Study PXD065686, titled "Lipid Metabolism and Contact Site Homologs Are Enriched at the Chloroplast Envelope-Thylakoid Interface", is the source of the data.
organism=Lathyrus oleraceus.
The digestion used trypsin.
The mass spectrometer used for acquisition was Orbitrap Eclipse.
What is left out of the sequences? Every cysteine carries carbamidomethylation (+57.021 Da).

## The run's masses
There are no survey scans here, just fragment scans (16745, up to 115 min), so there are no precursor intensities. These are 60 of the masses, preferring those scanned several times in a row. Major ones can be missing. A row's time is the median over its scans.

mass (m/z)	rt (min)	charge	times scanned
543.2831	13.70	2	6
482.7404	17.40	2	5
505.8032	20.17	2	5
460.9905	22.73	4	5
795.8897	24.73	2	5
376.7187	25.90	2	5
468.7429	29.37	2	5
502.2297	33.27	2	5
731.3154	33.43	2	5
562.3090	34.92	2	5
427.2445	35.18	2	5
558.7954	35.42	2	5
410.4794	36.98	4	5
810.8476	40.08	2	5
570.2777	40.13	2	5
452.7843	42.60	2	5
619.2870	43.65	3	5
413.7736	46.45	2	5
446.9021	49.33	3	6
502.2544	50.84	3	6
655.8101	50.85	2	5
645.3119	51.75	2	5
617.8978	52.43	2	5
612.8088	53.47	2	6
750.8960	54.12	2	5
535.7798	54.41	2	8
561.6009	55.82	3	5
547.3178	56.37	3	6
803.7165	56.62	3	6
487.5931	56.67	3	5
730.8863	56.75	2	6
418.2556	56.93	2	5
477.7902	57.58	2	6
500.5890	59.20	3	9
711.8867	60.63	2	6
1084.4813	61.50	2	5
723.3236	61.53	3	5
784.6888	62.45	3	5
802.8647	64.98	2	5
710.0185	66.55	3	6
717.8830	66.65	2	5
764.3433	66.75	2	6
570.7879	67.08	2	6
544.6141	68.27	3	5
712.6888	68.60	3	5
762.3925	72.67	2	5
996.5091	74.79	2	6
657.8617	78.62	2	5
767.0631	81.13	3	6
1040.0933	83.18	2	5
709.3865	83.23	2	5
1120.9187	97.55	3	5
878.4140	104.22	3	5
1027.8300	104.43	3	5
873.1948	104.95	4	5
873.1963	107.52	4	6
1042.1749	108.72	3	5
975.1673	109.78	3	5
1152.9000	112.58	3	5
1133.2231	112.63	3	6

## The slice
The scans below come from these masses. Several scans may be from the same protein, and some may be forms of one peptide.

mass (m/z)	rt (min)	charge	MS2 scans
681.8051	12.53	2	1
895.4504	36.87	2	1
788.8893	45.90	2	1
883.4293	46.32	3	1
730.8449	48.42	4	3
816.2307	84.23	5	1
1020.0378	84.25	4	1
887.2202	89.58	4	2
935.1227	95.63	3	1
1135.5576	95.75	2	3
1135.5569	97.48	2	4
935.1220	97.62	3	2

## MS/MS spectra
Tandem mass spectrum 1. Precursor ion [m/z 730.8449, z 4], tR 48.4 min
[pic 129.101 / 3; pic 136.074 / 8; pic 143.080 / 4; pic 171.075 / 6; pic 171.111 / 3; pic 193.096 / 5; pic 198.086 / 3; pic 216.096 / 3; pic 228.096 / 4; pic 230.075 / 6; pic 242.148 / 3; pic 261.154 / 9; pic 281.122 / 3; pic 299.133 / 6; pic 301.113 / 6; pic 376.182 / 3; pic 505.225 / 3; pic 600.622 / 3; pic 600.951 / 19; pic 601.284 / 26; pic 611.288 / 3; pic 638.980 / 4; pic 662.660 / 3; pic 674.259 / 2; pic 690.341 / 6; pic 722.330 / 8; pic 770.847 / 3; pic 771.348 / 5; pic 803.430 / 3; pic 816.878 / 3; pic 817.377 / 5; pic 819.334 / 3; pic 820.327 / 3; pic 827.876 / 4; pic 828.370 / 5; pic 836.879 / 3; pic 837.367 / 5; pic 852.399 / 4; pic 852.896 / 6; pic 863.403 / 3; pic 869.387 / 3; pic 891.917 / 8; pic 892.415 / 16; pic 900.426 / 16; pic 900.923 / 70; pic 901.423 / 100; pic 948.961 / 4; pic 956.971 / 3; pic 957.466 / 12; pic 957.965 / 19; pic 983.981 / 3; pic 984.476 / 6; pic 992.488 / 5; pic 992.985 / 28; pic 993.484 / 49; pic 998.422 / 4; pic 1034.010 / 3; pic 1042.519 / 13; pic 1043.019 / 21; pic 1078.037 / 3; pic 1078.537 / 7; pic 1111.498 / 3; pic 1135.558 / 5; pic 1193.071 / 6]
Assignment: GASTGYDNAVALPAGGRGDEEELGKEN[Deamidated]NK
Match confidence: fair, 75%
Other candidates: GASTGYDNAVALPAGGRGDEEELGKENN[Deamidated]K (speculative, 10%)
Source protein: Oxygen-evolving enhancer protein 1, chloroplastic (PSBO, P14226)
What each peak is, taking the likeliest candidate: {"136.07": "imm(Y)", "198.09": "b3-18", "216.10": "b3", "242.15": "internal-AVA", "261.15": "y2", "299.13": "b4-18", "301.11": "internal-DNA", "376.18": "y3", "505.23": "y4", "600.95": "y17^3", "601.28": "y17^3 isotope", "690.34": "y6", "803.43": "y7", "816.88": "y15^2", "817.38": "y15^2 isotope", "819.33": "b9-18", "852.40": "y16^2", "852.90": "y16^2 isotope", "891.92": "y17-18^2", "892.42": "y17-17^2", "900.92": "y17^2", "901.42": "y17^2 isotope", "948.96": "y18-17^2", "957.47": "y18^2", "957.97": "y18^2 isotope", "983.98": "y19-18^2", "984.48": "y19-17^2", "992.99": "y19^2", "993.48": "y19^2 isotope", "1034.01": "y20-17^2", "1042.52": "y20^2", "1043.02": "y20^2 isotope", "1078.04": "y21^2", "1078.54": "y21^2 isotope"}

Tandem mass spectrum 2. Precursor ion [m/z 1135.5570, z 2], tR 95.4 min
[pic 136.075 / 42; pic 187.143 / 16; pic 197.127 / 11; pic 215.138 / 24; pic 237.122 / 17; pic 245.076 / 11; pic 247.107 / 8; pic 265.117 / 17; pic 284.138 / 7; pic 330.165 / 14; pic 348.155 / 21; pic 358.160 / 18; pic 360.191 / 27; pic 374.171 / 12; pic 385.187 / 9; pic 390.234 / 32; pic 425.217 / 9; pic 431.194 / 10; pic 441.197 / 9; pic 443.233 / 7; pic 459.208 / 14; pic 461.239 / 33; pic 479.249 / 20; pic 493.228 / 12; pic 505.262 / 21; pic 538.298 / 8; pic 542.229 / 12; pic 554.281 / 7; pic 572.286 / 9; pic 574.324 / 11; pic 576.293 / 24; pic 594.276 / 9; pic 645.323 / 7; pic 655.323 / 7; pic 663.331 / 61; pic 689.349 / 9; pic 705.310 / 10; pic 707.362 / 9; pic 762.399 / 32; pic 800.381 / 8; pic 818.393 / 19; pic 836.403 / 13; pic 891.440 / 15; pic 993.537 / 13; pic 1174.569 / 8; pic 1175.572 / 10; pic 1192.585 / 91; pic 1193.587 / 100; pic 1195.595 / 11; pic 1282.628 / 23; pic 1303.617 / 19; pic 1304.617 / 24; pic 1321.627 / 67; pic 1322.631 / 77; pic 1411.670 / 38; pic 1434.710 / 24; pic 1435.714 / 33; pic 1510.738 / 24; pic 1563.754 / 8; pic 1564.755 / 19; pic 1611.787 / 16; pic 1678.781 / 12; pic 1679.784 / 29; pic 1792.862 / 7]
Assignment: LTYTLDEIEGPFEVSADGSVK
Match confidence: firm, 99%
Source protein: Oxygen-evolving enhancer protein 1, chloroplastic (PSBO, P14226)
What each peak is: {"136.08": "imm(Y)", "187.14": "a2", "197.13": "b2-18", "215.14": "b2", "237.12": "internal-TY-28", "245.08": "internal-DE", "247.11": "internal-TY-18", "265.12": "internal-TY", "330.17": "internal-TLD", "358.16": "internal-LDE", "360.19": "b3-18", "374.17": "internal-PFE", "390.23": "y4", "431.19": "internal-EGPF", "459.21": "internal-TLDE", "461.24": "b4-18", "479.25": "b4", "493.23": "internal-YTLD", "505.26": "y5", "574.32": "b5-18", "576.29": "y6", "645.32": "y7-18", "663.33": "y7", "689.35": "b6-18", "707.36": "b6", "762.40": "y8", "818.39": "b7-18", "836.40": "b7", "891.44": "y9", "1174.57": "y12-18", "1175.57": "y12-18 isotope", "1192.59": "y12", "1193.59": "y12 isotope", "1303.62": "y13-18", "1304.62": "y13-18 isotope", "1321.63": "y13", "1322.63": "y13 isotope", "1434.71": "y14", "1435.71": "y14 isotope", "1563.75": "y15", "1678.78": "y16"}
Another precursor seems to contribute: GVYGPWTVESSDVQEVISYR/2 at m/z 1136.05, with y3 425.22, y4 538.30, y8 993.54, y10 1195.60, y11 1282.63, y12 1411.67, y13 1510.74, y14 1611.79

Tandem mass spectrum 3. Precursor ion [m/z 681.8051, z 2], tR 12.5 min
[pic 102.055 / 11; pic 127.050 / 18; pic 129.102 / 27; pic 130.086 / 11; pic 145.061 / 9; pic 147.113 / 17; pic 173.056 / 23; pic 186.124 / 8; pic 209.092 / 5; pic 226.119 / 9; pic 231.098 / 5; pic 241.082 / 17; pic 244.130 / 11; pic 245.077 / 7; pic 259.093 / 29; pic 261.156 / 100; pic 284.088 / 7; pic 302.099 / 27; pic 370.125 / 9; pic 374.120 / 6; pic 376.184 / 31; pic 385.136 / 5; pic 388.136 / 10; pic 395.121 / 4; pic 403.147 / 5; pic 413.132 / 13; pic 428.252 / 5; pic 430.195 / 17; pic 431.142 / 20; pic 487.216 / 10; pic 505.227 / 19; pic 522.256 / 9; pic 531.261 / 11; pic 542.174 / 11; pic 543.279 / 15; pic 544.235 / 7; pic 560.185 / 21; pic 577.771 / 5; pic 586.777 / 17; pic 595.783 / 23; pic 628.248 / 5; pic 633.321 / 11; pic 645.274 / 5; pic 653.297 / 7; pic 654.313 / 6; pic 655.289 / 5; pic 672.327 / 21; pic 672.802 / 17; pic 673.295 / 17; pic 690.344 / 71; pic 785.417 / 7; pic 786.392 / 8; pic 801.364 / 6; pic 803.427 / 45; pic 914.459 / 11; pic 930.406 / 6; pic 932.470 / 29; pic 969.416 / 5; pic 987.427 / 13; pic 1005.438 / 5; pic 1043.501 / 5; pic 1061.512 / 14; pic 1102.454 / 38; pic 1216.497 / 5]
Assignment: GDEEELGKEN[Deamidated]NK
Match confidence: firm, 99%
Source protein: Oxygen-evolving enhancer protein 1, chloroplastic (PSBO, P14226)
What each peak is: {"102.06": "imm(E)", "129.10": "y1-18", "130.09": "y1-17", "145.06": "a2", "147.11": "y1", "173.06": "b2", "186.12": "internal-GK", "231.10": "internal-EE-28", "241.08": "internal-EE-18", "244.13": "y2-17", "245.08": "internal-DE", "259.09": "internal-EE", "261.16": "y2", "284.09": "b3-18", "302.10": "b3", "370.13": "internal-EEE-18", "374.12": "internal-DEE", "376.18": "y3", "388.14": "internal-EEE", "403.15": "a4", "413.13": "b4-18", "428.25": "internal-ELGK", "430.20": "internal-GKEN[Deamidated]", "431.14": "b4", "487.22": "y4-18", "505.23": "y4", "522.26": "y9-18^2", "531.26": "y9^2", "542.17": "b5-18", "560.19": "b5", "586.78": "y10-18^2", "595.78": "y10^2", "633.32": "y5", "653.30": "y11^2", "672.33": "y6-18", "672.80": "precursor-18^2", "673.30": "precursor-17^2", "690.34": "y6", "785.42": "y7-18", "803.43": "y7", "914.46": "y8-18", "932.47": "y8", "969.42": "b9-18", "987.43": "b9", "1043.50": "y9-18", "1061.51": "y9", "1102.45": "b10", "1216.50": "b11"}

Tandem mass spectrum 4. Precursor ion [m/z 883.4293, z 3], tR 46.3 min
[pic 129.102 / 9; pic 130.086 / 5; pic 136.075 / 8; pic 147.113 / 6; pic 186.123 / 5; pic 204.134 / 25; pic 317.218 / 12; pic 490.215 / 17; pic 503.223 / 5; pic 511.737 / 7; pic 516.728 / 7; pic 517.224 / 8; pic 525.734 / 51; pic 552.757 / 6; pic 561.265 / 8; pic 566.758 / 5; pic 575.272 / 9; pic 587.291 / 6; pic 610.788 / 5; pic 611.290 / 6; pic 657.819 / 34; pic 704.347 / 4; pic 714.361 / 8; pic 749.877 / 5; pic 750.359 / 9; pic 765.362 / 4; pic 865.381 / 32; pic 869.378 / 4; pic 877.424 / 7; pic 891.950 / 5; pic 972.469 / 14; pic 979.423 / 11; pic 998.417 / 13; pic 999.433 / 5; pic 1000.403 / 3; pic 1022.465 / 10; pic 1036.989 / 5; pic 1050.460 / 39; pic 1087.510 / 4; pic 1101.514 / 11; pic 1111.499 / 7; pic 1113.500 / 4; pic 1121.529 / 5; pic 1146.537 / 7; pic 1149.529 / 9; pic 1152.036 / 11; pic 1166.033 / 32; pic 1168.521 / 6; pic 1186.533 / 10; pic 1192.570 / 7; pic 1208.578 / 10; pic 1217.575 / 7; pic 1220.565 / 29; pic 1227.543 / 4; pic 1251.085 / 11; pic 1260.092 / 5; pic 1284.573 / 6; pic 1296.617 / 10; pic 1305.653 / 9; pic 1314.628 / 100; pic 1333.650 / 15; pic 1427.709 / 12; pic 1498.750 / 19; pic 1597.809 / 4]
Assignment: GRGASTGYDNAVALPAGGRGDEEELGK at M+1
Match confidence: firm, 99%
Source protein: Oxygen-evolving enhancer protein 1, chloroplastic (PSBO, P14226)
What each peak is: {"129.10": "y1-18", "130.09": "y1-17", "136.08": "imm(Y)", "147.11": "y1", "186.12": "y2-18", "204.13": "y2", "317.22": "y3", "490.22": "b10^2", "516.73": "b11-18^2", "517.22": "b11-17^2", "525.73": "b11^2", "566.76": "b12-17^2", "575.27": "b12^2", "587.29": "b7", "610.79": "b13^2", "611.29": "b13^2 isotope", "657.82": "y13^2", "704.35": "y6", "714.36": "y14^2", "749.88": "y15^2", "750.36": "b8", "865.38": "b9", "877.42": "precursor-17^3", "891.95": "y18^2", "972.47": "b21^2", "979.42": "b10", "1022.47": "a11", "1036.99": "b22^2", "1050.46": "b11", "1101.51": "b23^2", "1121.53": "a12", "1146.54": "y11", "1149.53": "b12", "1166.03": "b24^2", "1192.57": "a13", "1208.58": "y25-18^2", "1217.58": "y12", "1220.57": "b13", "1251.09": "b26^2", "1296.62": "y13-18", "1305.65": "a14", "1314.63": "y13", "1333.65": "b14", "1427.71": "y14", "1498.75": "y15", "1597.81": "y16"}

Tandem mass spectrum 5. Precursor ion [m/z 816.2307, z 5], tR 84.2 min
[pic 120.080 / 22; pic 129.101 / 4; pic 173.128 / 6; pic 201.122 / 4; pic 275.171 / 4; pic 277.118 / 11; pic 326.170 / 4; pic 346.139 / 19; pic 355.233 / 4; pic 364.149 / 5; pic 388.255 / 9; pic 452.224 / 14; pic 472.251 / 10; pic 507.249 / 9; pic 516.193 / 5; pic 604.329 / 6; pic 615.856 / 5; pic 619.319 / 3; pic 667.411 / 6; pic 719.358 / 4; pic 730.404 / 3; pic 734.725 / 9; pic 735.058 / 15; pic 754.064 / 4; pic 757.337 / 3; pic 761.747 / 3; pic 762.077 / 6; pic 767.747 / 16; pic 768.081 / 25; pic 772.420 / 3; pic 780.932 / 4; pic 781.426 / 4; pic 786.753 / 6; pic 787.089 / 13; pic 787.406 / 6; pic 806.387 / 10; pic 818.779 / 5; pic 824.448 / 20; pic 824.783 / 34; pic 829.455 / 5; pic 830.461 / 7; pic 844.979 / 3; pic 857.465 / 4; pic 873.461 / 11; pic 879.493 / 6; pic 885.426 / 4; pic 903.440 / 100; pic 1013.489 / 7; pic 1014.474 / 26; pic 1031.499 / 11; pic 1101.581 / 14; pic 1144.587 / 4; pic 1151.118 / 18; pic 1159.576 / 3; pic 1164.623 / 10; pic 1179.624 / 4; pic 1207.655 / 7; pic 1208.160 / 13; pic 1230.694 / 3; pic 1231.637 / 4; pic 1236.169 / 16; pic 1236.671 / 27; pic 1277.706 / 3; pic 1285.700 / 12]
Assignment: SAASSKGKITLSVTQTKPETGEVIGVFESIQPSDTDLGAK
Match confidence: good, 90%
Source protein: Oxygen-evolving enhancer protein 1, chloroplastic (PSBO, P14226)
What each peak is: {"120.08": "imm(F)", "129.10": "y1-18", "201.12": "y2-17", "275.17": "y3", "277.12": "internal-FE", "346.14": "internal-FES-18", "364.15": "internal-FES", "388.26": "y4", "452.22": "y9^2", "507.25": "y10-18^2", "516.19": "internal-PSDTD", "604.33": "y6", "615.86": "b13^2", "719.36": "y7", "730.40": "b15^2", "734.73": "b22^3", "735.06": "b22^3 isotope", "767.75": "b23^3", "768.08": "b23^3 isotope", "772.42": "b16-17^2", "780.93": "b16^2", "781.43": "b16^2 isotope", "806.39": "y8", "824.45": "b25^3", "824.78": "b25^3 isotope", "844.98": "b17^2", "857.47": "b26^3", "885.43": "y9-18", "903.44": "y9", "1013.49": "y10-18", "1014.47": "y10-17", "1031.50": "y10", "1101.58": "b22^2", "1144.59": "y11", "1151.12": "b23^2", "1207.66": "b24^2", "1208.16": "b24^2 isotope", "1230.69": "b13", "1236.17": "b25^2", "1236.67": "b25^2 isotope", "1285.70": "b26^2"}
Another precursor seems to contribute: LVAAIDGLPDPGGPLVK/2 at m/z 816.47, with b4 355.23, y7 667.41, y9 879.49, y12 1164.62, y13 1277.71

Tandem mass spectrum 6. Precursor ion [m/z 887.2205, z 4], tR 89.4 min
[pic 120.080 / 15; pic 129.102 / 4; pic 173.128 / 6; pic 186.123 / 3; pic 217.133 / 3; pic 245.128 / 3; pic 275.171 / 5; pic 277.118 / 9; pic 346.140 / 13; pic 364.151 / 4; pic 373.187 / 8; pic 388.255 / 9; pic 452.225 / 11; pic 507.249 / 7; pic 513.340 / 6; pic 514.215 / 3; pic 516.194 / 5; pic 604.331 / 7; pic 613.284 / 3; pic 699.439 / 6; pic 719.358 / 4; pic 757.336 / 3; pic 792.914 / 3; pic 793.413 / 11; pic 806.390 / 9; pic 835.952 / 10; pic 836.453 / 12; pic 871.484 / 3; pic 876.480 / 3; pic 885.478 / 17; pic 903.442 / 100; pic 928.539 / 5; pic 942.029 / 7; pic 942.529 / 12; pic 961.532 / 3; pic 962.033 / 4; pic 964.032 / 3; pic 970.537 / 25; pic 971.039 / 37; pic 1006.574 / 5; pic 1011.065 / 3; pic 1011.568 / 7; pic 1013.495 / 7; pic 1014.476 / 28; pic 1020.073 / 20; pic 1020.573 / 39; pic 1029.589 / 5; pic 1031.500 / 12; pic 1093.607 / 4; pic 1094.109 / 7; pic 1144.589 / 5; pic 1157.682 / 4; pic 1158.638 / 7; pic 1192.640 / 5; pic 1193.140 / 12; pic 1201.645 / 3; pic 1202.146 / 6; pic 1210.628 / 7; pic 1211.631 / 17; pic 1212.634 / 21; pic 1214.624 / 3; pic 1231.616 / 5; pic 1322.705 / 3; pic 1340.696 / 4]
Compared with scan 5, the neutral mass is about 531.26 Da lighter. The peaks in common include scan 5's y4, y6, y7, y8, y9, y9^2, y10 and y11. Moved by the same mass, divided by the ion's charge: that scan's b13 to 699.44 (b7 here), b22^2 to 835.95 (b16^2 here), b23^2 to 885.48 (b17^2 here), b24^2 to 942.03 (b18^2 here), b25^2 to 970.54 (b19^2 here).
Assignment: GKITLSVTQTKPETGEVIGVFESIQPSDTDLGAK
Match confidence: firm, 99%
Source protein: Oxygen-evolving enhancer protein 1, chloroplastic (PSBO, P14226)
What each peak is: {"120.08": "imm(F)", "129.10": "y1-18", "186.12": "b2", "275.17": "y3", "277.12": "internal-FE", "346.14": "internal-FES-18", "364.15": "internal-FES", "388.26": "y4", "452.23": "y9^2", "507.25": "y10-18^2", "513.34": "b5", "514.22": "internal-PETGE", "516.19": "internal-PSDTD", "604.33": "y6", "613.28": "internal-PETGEV", "699.44": "b7", "719.36": "y7", "806.39": "y8", "835.95": "b16^2", "836.45": "b16^2 isotope", "876.48": "b17-18^2", "885.48": "b17^2", "903.44": "y9", "928.54": "b9", "942.03": "b18^2", "942.53": "b18^2 isotope", "961.53": "b19-18^2", "962.03": "b19-17^2", "970.54": "b19^2", "971.04": "b19^2 isotope", "1011.07": "b20-18^2", "1013.50": "y10-18", "1014.48": "y10-17", "1020.07": "b20^2", "1020.57": "b20^2 isotope", "1029.59": "b10", "1031.50": "y10", "1093.61": "b21^2", "1094.11": "b21^2 isotope", "1144.59": "y11", "1157.68": "b11", "1192.64": "b23-18^2", "1193.14": "b23-17^2", "1201.65": "b23^2", "1202.15": "b23^2 isotope", "1231.62": "y12"}

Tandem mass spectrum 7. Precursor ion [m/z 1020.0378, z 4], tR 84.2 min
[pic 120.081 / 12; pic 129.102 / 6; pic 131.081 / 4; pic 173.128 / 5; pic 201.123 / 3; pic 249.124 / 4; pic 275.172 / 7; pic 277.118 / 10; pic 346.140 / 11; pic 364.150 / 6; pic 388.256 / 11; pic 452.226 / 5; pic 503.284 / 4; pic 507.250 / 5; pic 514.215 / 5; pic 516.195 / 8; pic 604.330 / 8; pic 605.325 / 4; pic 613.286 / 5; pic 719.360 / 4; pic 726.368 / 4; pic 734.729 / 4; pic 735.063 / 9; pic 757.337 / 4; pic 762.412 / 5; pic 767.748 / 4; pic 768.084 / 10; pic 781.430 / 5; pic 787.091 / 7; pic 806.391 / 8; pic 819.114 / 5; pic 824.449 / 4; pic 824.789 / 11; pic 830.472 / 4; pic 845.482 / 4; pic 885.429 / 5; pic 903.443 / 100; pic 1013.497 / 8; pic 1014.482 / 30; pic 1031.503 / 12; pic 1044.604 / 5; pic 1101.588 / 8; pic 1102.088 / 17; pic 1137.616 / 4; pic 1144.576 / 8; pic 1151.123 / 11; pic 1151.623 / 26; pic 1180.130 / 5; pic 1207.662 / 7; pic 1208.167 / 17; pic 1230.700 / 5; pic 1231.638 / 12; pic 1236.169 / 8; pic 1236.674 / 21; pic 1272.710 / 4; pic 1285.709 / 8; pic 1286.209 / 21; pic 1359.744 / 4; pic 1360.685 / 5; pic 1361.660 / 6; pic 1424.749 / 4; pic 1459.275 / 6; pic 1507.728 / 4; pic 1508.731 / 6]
The same neutral mass as scan 5, at another charge and at about the same time. Recurring here: scan 5's y4, y6, y7, y8, y9, y9^2, y10 and y11.
Assignment: SAASSKGKITLSVTQTKPETGEVIGVFESIQPSDTDLGAK
Match confidence: good, 90%
Source protein: Oxygen-evolving enhancer protein 1, chloroplastic (PSBO, P14226)
What each peak is: {"120.08": "imm(F)", "129.10": "y1-18", "131.08": "a2", "201.12": "y2-17", "249.12": "internal-FE-28", "275.17": "y3", "277.12": "internal-FE", "346.14": "internal-FES-18", "364.15": "internal-FES", "388.26": "y4", "452.23": "y9^2", "503.28": "y5", "507.25": "y10-18^2", "514.22": "internal-PETGE", "516.20": "internal-PSDTD", "604.33": "y6", "613.29": "internal-PETGEV", "719.36": "y7", "734.73": "b22^3", "735.06": "b22^3 isotope", "767.75": "b23^3", "768.08": "b23^3 isotope", "806.39": "y8", "824.45": "b25^3", "824.79": "b25^3 isotope", "830.47": "b9", "885.43": "y9-18", "903.44": "y9", "1013.50": "y10-18", "1014.48": "y10-17", "1031.50": "y10", "1044.60": "b11", "1101.59": "b22^2", "1102.09": "b22^2 isotope", "1144.58": "y11", "1151.12": "b23^2", "1151.62": "b23^2 isotope", "1207.66": "b24^2", "1208.17": "b24^2 isotope", "1230.70": "b13", "1236.17": "b25^2", "1236.67": "b25^2 isotope", "1285.71": "b26^2", "1286.21": "b26^2 isotope", "1507.73": "y14", "1508.73": "y14 isotope"}

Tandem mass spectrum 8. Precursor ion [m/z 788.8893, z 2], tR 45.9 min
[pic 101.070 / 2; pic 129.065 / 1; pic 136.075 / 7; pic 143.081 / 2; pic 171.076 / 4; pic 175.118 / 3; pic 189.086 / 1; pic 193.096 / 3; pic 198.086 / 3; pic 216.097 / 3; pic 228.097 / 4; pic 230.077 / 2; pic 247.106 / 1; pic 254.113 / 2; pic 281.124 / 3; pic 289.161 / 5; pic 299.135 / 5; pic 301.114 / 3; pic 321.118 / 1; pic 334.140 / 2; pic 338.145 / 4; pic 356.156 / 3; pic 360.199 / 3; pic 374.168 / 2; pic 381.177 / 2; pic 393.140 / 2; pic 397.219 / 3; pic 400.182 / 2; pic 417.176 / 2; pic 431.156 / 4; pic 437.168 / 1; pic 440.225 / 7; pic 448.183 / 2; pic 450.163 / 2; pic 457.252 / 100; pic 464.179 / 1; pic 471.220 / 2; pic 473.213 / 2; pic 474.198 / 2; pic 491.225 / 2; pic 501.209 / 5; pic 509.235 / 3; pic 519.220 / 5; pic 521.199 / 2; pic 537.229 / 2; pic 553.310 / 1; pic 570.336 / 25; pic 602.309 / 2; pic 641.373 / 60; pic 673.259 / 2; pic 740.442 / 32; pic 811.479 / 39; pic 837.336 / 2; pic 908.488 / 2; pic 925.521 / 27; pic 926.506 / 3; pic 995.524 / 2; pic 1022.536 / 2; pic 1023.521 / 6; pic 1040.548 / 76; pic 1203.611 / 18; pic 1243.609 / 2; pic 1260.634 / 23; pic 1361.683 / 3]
Assignment: GASTGYDNAVALPAGGR
Match confidence: firm, 99%
Source protein: Oxygen-evolving enhancer protein 1, chloroplastic (PSBO, P14226)
What each peak is: {"101.07": "a2", "129.07": "b2", "136.08": "imm(Y)", "171.08": "internal-ST-18", "175.12": "y1", "189.09": "internal-ST", "198.09": "b3-18", "216.10": "b3", "230.08": "internal-DN", "289.16": "y3", "299.14": "b4-18", "301.11": "internal-DNA", "356.16": "b5-18", "360.20": "y4", "374.17": "b5", "393.14": "internal-YDN", "400.18": "internal-DNAV", "437.17": "internal-TGYD", "440.23": "y5-17", "450.16": "internal-GYDN", "457.25": "y5", "464.18": "internal-YDNA", "509.24": "a6", "519.22": "b6-18", "537.23": "b6", "553.31": "y6-17", "570.34": "y6", "602.31": "y12^2", "641.37": "y7", "740.44": "y8", "811.48": "y9", "837.34": "b9", "908.49": "y10-17", "925.52": "y10", "1022.54": "y11-18", "1023.52": "y11-17", "1040.55": "y11", "1203.61": "y12", "1243.61": "y13-17", "1260.63": "y13", "1361.68": "y14"}

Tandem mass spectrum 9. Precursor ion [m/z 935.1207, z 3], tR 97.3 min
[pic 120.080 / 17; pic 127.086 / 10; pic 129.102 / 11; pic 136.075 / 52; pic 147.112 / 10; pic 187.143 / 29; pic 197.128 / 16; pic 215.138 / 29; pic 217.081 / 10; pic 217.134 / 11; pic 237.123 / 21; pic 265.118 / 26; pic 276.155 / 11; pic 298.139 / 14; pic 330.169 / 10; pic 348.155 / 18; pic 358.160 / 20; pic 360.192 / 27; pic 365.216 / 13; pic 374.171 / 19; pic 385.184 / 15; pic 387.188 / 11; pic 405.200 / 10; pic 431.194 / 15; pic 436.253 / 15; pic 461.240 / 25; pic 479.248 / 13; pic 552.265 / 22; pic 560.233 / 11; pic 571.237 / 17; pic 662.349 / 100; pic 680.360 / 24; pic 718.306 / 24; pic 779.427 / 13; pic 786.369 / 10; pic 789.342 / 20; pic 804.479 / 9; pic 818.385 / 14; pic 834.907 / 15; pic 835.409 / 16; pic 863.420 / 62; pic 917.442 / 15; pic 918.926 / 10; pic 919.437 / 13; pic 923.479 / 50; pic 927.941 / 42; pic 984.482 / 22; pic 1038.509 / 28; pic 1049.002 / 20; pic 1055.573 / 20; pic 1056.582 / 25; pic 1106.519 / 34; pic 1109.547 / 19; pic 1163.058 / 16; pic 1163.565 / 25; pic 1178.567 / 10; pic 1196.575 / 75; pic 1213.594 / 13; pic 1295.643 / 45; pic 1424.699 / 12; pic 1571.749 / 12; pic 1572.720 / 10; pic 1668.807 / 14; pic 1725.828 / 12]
Relative to scan 2, the neutral mass is about 533.24 Da heavier. The peaks in common include scan 2's b2 and b4. Shifted by that mass: that scan's y4 to 923.48 (y8 here), y5 to 1038.51 (y9 here), y6 to 1109.55 (y10 here), y7 to 1196.58 (y11 here), y8 to 1295.64 (y12 here).
Assignment: LTYTLDEIEGPFEVSADGSVKFEEK
Match confidence: firm, 99%
Source protein: Oxygen-evolving enhancer protein 1, chloroplastic (PSBO, P14226)
What each peak is: {"120.08": "imm(F)", "129.10": "y1-18", "136.08": "imm(Y)", "147.11": "y1", "187.14": "a2", "197.13": "b2-18", "215.14": "b2", "237.12": "internal-TY-28", "265.12": "internal-TY", "276.16": "y2", "358.16": "internal-LDE", "360.19": "b3-18", "374.17": "internal-PFE", "387.19": "y3-18", "405.20": "y3", "431.19": "internal-EGPF", "461.24": "b4-18", "479.25": "b4", "552.27": "y4", "662.35": "y5-18", "680.36": "y5", "779.43": "y6", "818.39": "b7-18", "834.91": "y15^2", "835.41": "y15^2 isotope", "863.42": "y16^2", "918.93": "y17-18^2", "923.48": "y8", "927.94": "y17^2", "984.48": "y18^2", "1038.51": "y9", "1049.00": "y19^2", "1106.52": "y20^2", "1109.55": "y10", "1163.06": "y21^2", "1163.57": "y21^2 isotope", "1178.57": "y11-18", "1196.58": "y11", "1213.59": "y22^2", "1295.64": "y12", "1424.70": "y13", "1571.75": "y14", "1668.81": "y15", "1725.83": "y16"}

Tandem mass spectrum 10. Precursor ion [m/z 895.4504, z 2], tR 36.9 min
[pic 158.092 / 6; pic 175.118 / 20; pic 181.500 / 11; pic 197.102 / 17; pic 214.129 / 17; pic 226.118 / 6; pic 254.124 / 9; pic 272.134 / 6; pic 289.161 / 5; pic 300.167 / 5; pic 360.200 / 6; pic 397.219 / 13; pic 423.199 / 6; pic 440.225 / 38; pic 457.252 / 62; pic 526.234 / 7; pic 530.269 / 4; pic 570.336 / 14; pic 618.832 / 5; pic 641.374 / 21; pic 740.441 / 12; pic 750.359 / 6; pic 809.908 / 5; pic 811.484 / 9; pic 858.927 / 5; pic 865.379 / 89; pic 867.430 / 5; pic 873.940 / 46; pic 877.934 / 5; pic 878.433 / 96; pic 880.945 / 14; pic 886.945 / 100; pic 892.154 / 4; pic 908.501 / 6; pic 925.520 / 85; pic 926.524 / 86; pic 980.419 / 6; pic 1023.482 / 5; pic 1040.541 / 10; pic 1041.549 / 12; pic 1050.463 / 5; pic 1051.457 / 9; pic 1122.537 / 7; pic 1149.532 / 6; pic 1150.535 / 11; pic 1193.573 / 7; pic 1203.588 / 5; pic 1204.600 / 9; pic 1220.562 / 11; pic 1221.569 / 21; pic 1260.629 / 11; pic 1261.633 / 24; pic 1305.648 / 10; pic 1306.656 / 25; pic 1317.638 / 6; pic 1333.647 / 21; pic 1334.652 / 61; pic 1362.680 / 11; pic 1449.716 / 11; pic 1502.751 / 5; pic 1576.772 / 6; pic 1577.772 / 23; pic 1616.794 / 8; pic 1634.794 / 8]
Relative to scan 8, this peptide measures about 213.12 Da heavier. Shared peaks include scan 8's y5, y6, y7, y8, y9, y10, y11 and y13. Moved by the same mass: scan 8's b6 to 750.36 (b8 here), b9 to 1050.46 (b11 here).
Assignment: GRGASTGYDNAVALPAGGR
Match confidence: firm, 99%
Source protein: Oxygen-evolving enhancer protein 1, chloroplastic (PSBO, P14226)
What each peak is: {"158.09": "y1-17", "175.12": "y1", "197.10": "b2-17", "214.13": "b2", "226.12": "internal-PAG", "254.12": "b3-17", "272.13": "y3-17", "289.16": "y3", "360.20": "y4", "440.23": "y5-17", "457.25": "y5", "530.27": "b6", "570.34": "y6", "641.37": "y7", "740.44": "y8", "750.36": "b8", "811.48": "y9", "865.38": "b9", "886.95": "precursor-17^2", "908.50": "y10-17", "925.52": "y10", "926.52": "y10 isotope", "1040.54": "y11", "1041.55": "y11 isotope", "1050.46": "b11", "1149.53": "b12", "1220.56": "b13", "1260.63": "y13", "1305.65": "a14", "1333.65": "b14", "1576.77": "y17"}

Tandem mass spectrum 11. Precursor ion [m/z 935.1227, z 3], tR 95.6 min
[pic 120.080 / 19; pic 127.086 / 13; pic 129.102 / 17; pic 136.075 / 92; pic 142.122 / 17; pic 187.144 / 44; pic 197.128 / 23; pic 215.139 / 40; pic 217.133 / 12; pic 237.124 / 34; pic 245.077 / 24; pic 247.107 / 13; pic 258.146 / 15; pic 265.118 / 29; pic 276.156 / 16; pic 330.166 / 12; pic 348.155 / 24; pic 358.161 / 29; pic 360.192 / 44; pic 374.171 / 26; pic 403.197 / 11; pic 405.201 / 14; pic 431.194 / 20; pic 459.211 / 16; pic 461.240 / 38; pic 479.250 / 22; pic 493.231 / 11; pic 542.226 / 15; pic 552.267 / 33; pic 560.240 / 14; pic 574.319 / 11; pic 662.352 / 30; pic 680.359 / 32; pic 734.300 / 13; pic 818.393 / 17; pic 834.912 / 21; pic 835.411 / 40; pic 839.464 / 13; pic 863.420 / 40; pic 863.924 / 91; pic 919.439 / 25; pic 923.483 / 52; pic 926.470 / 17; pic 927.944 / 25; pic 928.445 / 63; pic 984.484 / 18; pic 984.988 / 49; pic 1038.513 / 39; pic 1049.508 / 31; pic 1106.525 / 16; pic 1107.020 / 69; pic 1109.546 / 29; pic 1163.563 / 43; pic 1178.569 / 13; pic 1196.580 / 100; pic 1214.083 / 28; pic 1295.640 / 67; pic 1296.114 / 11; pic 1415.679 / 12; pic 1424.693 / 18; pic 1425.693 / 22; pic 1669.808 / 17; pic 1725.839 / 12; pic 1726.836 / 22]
Same precursor as scan 9, but 2 min earlier. Recurring here: scan 9's y12, y13, y15^2, y16, y16^2, y17^2, y18^2 and y20^2.
Assignment: LTYTLDEIEGPFEVSADGSVKFEEK
Match confidence: firm, 99%
Source protein: Oxygen-evolving enhancer protein 1, chloroplastic (PSBO, P14226)
What each peak is: {"120.08": "imm(F)", "129.10": "y1-18", "136.08": "imm(Y)", "187.14": "a2", "197.13": "b2-18", "215.14": "b2", "237.12": "internal-TY-28", "245.08": "internal-DE", "247.11": "internal-TY-18", "258.15": "y2-18", "265.12": "internal-TY", "276.16": "y2", "330.17": "internal-TLD", "358.16": "internal-LDE", "360.19": "b3-18", "374.17": "internal-PFE", "405.20": "y3", "431.19": "internal-EGPF", "459.21": "internal-TLDE", "461.24": "b4-18", "479.25": "b4", "493.23": "internal-YTLD", "552.27": "y4", "574.32": "b5-18", "662.35": "y5-18", "680.36": "y5", "818.39": "b7-18", "834.91": "y15^2", "835.41": "y15^2 isotope", "863.42": "y16^2", "919.44": "y17-17^2", "923.48": "y8", "927.94": "y17^2", "984.48": "y18^2", "1038.51": "y9", "1106.53": "y20^2", "1109.55": "y10", "1178.57": "y11-18", "1196.58": "y11", "1295.64": "y12", "1424.69": "y13", "1425.69": "y13 isotope", "1725.84": "y16", "1726.84": "y16 isotope"}

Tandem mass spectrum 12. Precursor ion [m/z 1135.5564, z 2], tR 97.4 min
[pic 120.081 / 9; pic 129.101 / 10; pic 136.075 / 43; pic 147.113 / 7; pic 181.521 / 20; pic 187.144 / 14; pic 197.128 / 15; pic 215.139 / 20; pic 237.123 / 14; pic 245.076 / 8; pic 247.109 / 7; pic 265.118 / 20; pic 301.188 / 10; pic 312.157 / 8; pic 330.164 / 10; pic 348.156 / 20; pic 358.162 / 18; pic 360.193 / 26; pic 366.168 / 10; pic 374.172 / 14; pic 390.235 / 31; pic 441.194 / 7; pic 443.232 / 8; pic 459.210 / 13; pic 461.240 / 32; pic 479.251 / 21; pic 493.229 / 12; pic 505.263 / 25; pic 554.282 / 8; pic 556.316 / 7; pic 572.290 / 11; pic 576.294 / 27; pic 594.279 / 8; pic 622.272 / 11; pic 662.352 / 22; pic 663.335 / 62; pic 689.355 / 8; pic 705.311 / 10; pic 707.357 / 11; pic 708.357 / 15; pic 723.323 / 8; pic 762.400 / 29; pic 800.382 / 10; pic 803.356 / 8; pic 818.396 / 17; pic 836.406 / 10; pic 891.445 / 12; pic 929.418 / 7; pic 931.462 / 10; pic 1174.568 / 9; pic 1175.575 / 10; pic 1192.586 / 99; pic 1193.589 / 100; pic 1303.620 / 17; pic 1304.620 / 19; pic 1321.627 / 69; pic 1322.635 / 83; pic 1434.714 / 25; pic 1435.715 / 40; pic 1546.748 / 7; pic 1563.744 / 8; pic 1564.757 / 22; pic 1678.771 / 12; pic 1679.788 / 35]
The same precursor as scan 2, but 2 min later. Shared peaks include that scan's y7, y8, y9, y12, y13, y14, y15 and y16.
Assignment: LTYTLDEIEGPFEVSADGSVK
Match confidence: firm, 99%
Source protein: Oxygen-evolving enhancer protein 1, chloroplastic (PSBO, P14226)
What each peak is: {"120.08": "imm(F)", "129.10": "y1-18", "136.08": "imm(Y)", "147.11": "y1", "187.14": "a2", "197.13": "b2-18", "215.14": "b2", "237.12": "internal-TY-28", "245.08": "internal-DE", "247.11": "internal-TY-18", "265.12": "internal-TY", "312.16": "internal-TLD-18", "330.16": "internal-TLD", "348.16": "internal-TYT-18", "358.16": "internal-LDE", "360.19": "b3-18", "366.17": "internal-TYT", "374.17": "internal-PFE", "390.24": "y4", "459.21": "internal-TLDE", "461.24": "b4-18", "479.25": "b4", "493.23": "internal-YTLD", "505.26": "y5", "576.29": "y6", "663.34": "y7", "689.36": "b6-18", "707.36": "b6", "762.40": "y8", "818.40": "b7-18", "836.41": "b7", "891.45": "y9", "1174.57": "y12-18", "1175.58": "y12-18 isotope", "1192.59": "y12", "1193.59": "y12 isotope", "1303.62": "y13-18", "1304.62": "y13-18 isotope", "1321.63": "y13", "1322.64": "y13 isotope", "1434.71": "y14", "1435.72": "y14 isotope", "1563.74": "y15", "1678.77": "y16"}

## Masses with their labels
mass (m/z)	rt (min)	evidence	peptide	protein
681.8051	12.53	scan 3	GDEEELGKEN[Deamidated]NK	PSBO
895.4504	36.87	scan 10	GRGASTGYDNAVALPAGGR	PSBO
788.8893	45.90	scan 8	GASTGYDNAVALPAGGR	PSBO
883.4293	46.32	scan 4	GRGASTGYDNAVALPAGGRGDEEELGK at M+1	PSBO
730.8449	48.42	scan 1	GASTGYDNAVALPAGGRGDEEELGKEN[Deamidated]NK (site uncertain)	PSBO
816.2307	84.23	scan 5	SAASSKGKITLSVTQTKPETGEVIGVFESIQPSDTDLGAK	PSBO
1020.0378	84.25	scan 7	SAASSKGKITLSVTQTKPETGEVIGVFESIQPSDTDLGAK	PSBO
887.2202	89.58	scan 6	GKITLSVTQTKPETGEVIGVFESIQPSDTDLGAK	PSBO
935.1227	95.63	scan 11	LTYTLDEIEGPFEVSADGSVKFEEK	PSBO
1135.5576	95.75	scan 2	LTYTLDEIEGPFEVSADGSVK	PSBO
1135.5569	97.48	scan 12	LTYTLDEIEGPFEVSADGSVK	PSBO
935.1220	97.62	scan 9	LTYTLDEIEGPFEVSADGSVKFEEK	PSBO

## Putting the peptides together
- Scans 1, 2, 3, 4, 5, 6, 7, 8, 9, 10, 11 and 12: 9 peptides of Oxygen-evolving enhancer protein 1, chloroplastic (PSBO, P14226). These scans cover residues 163-187 and 242-312 of its 329 residues.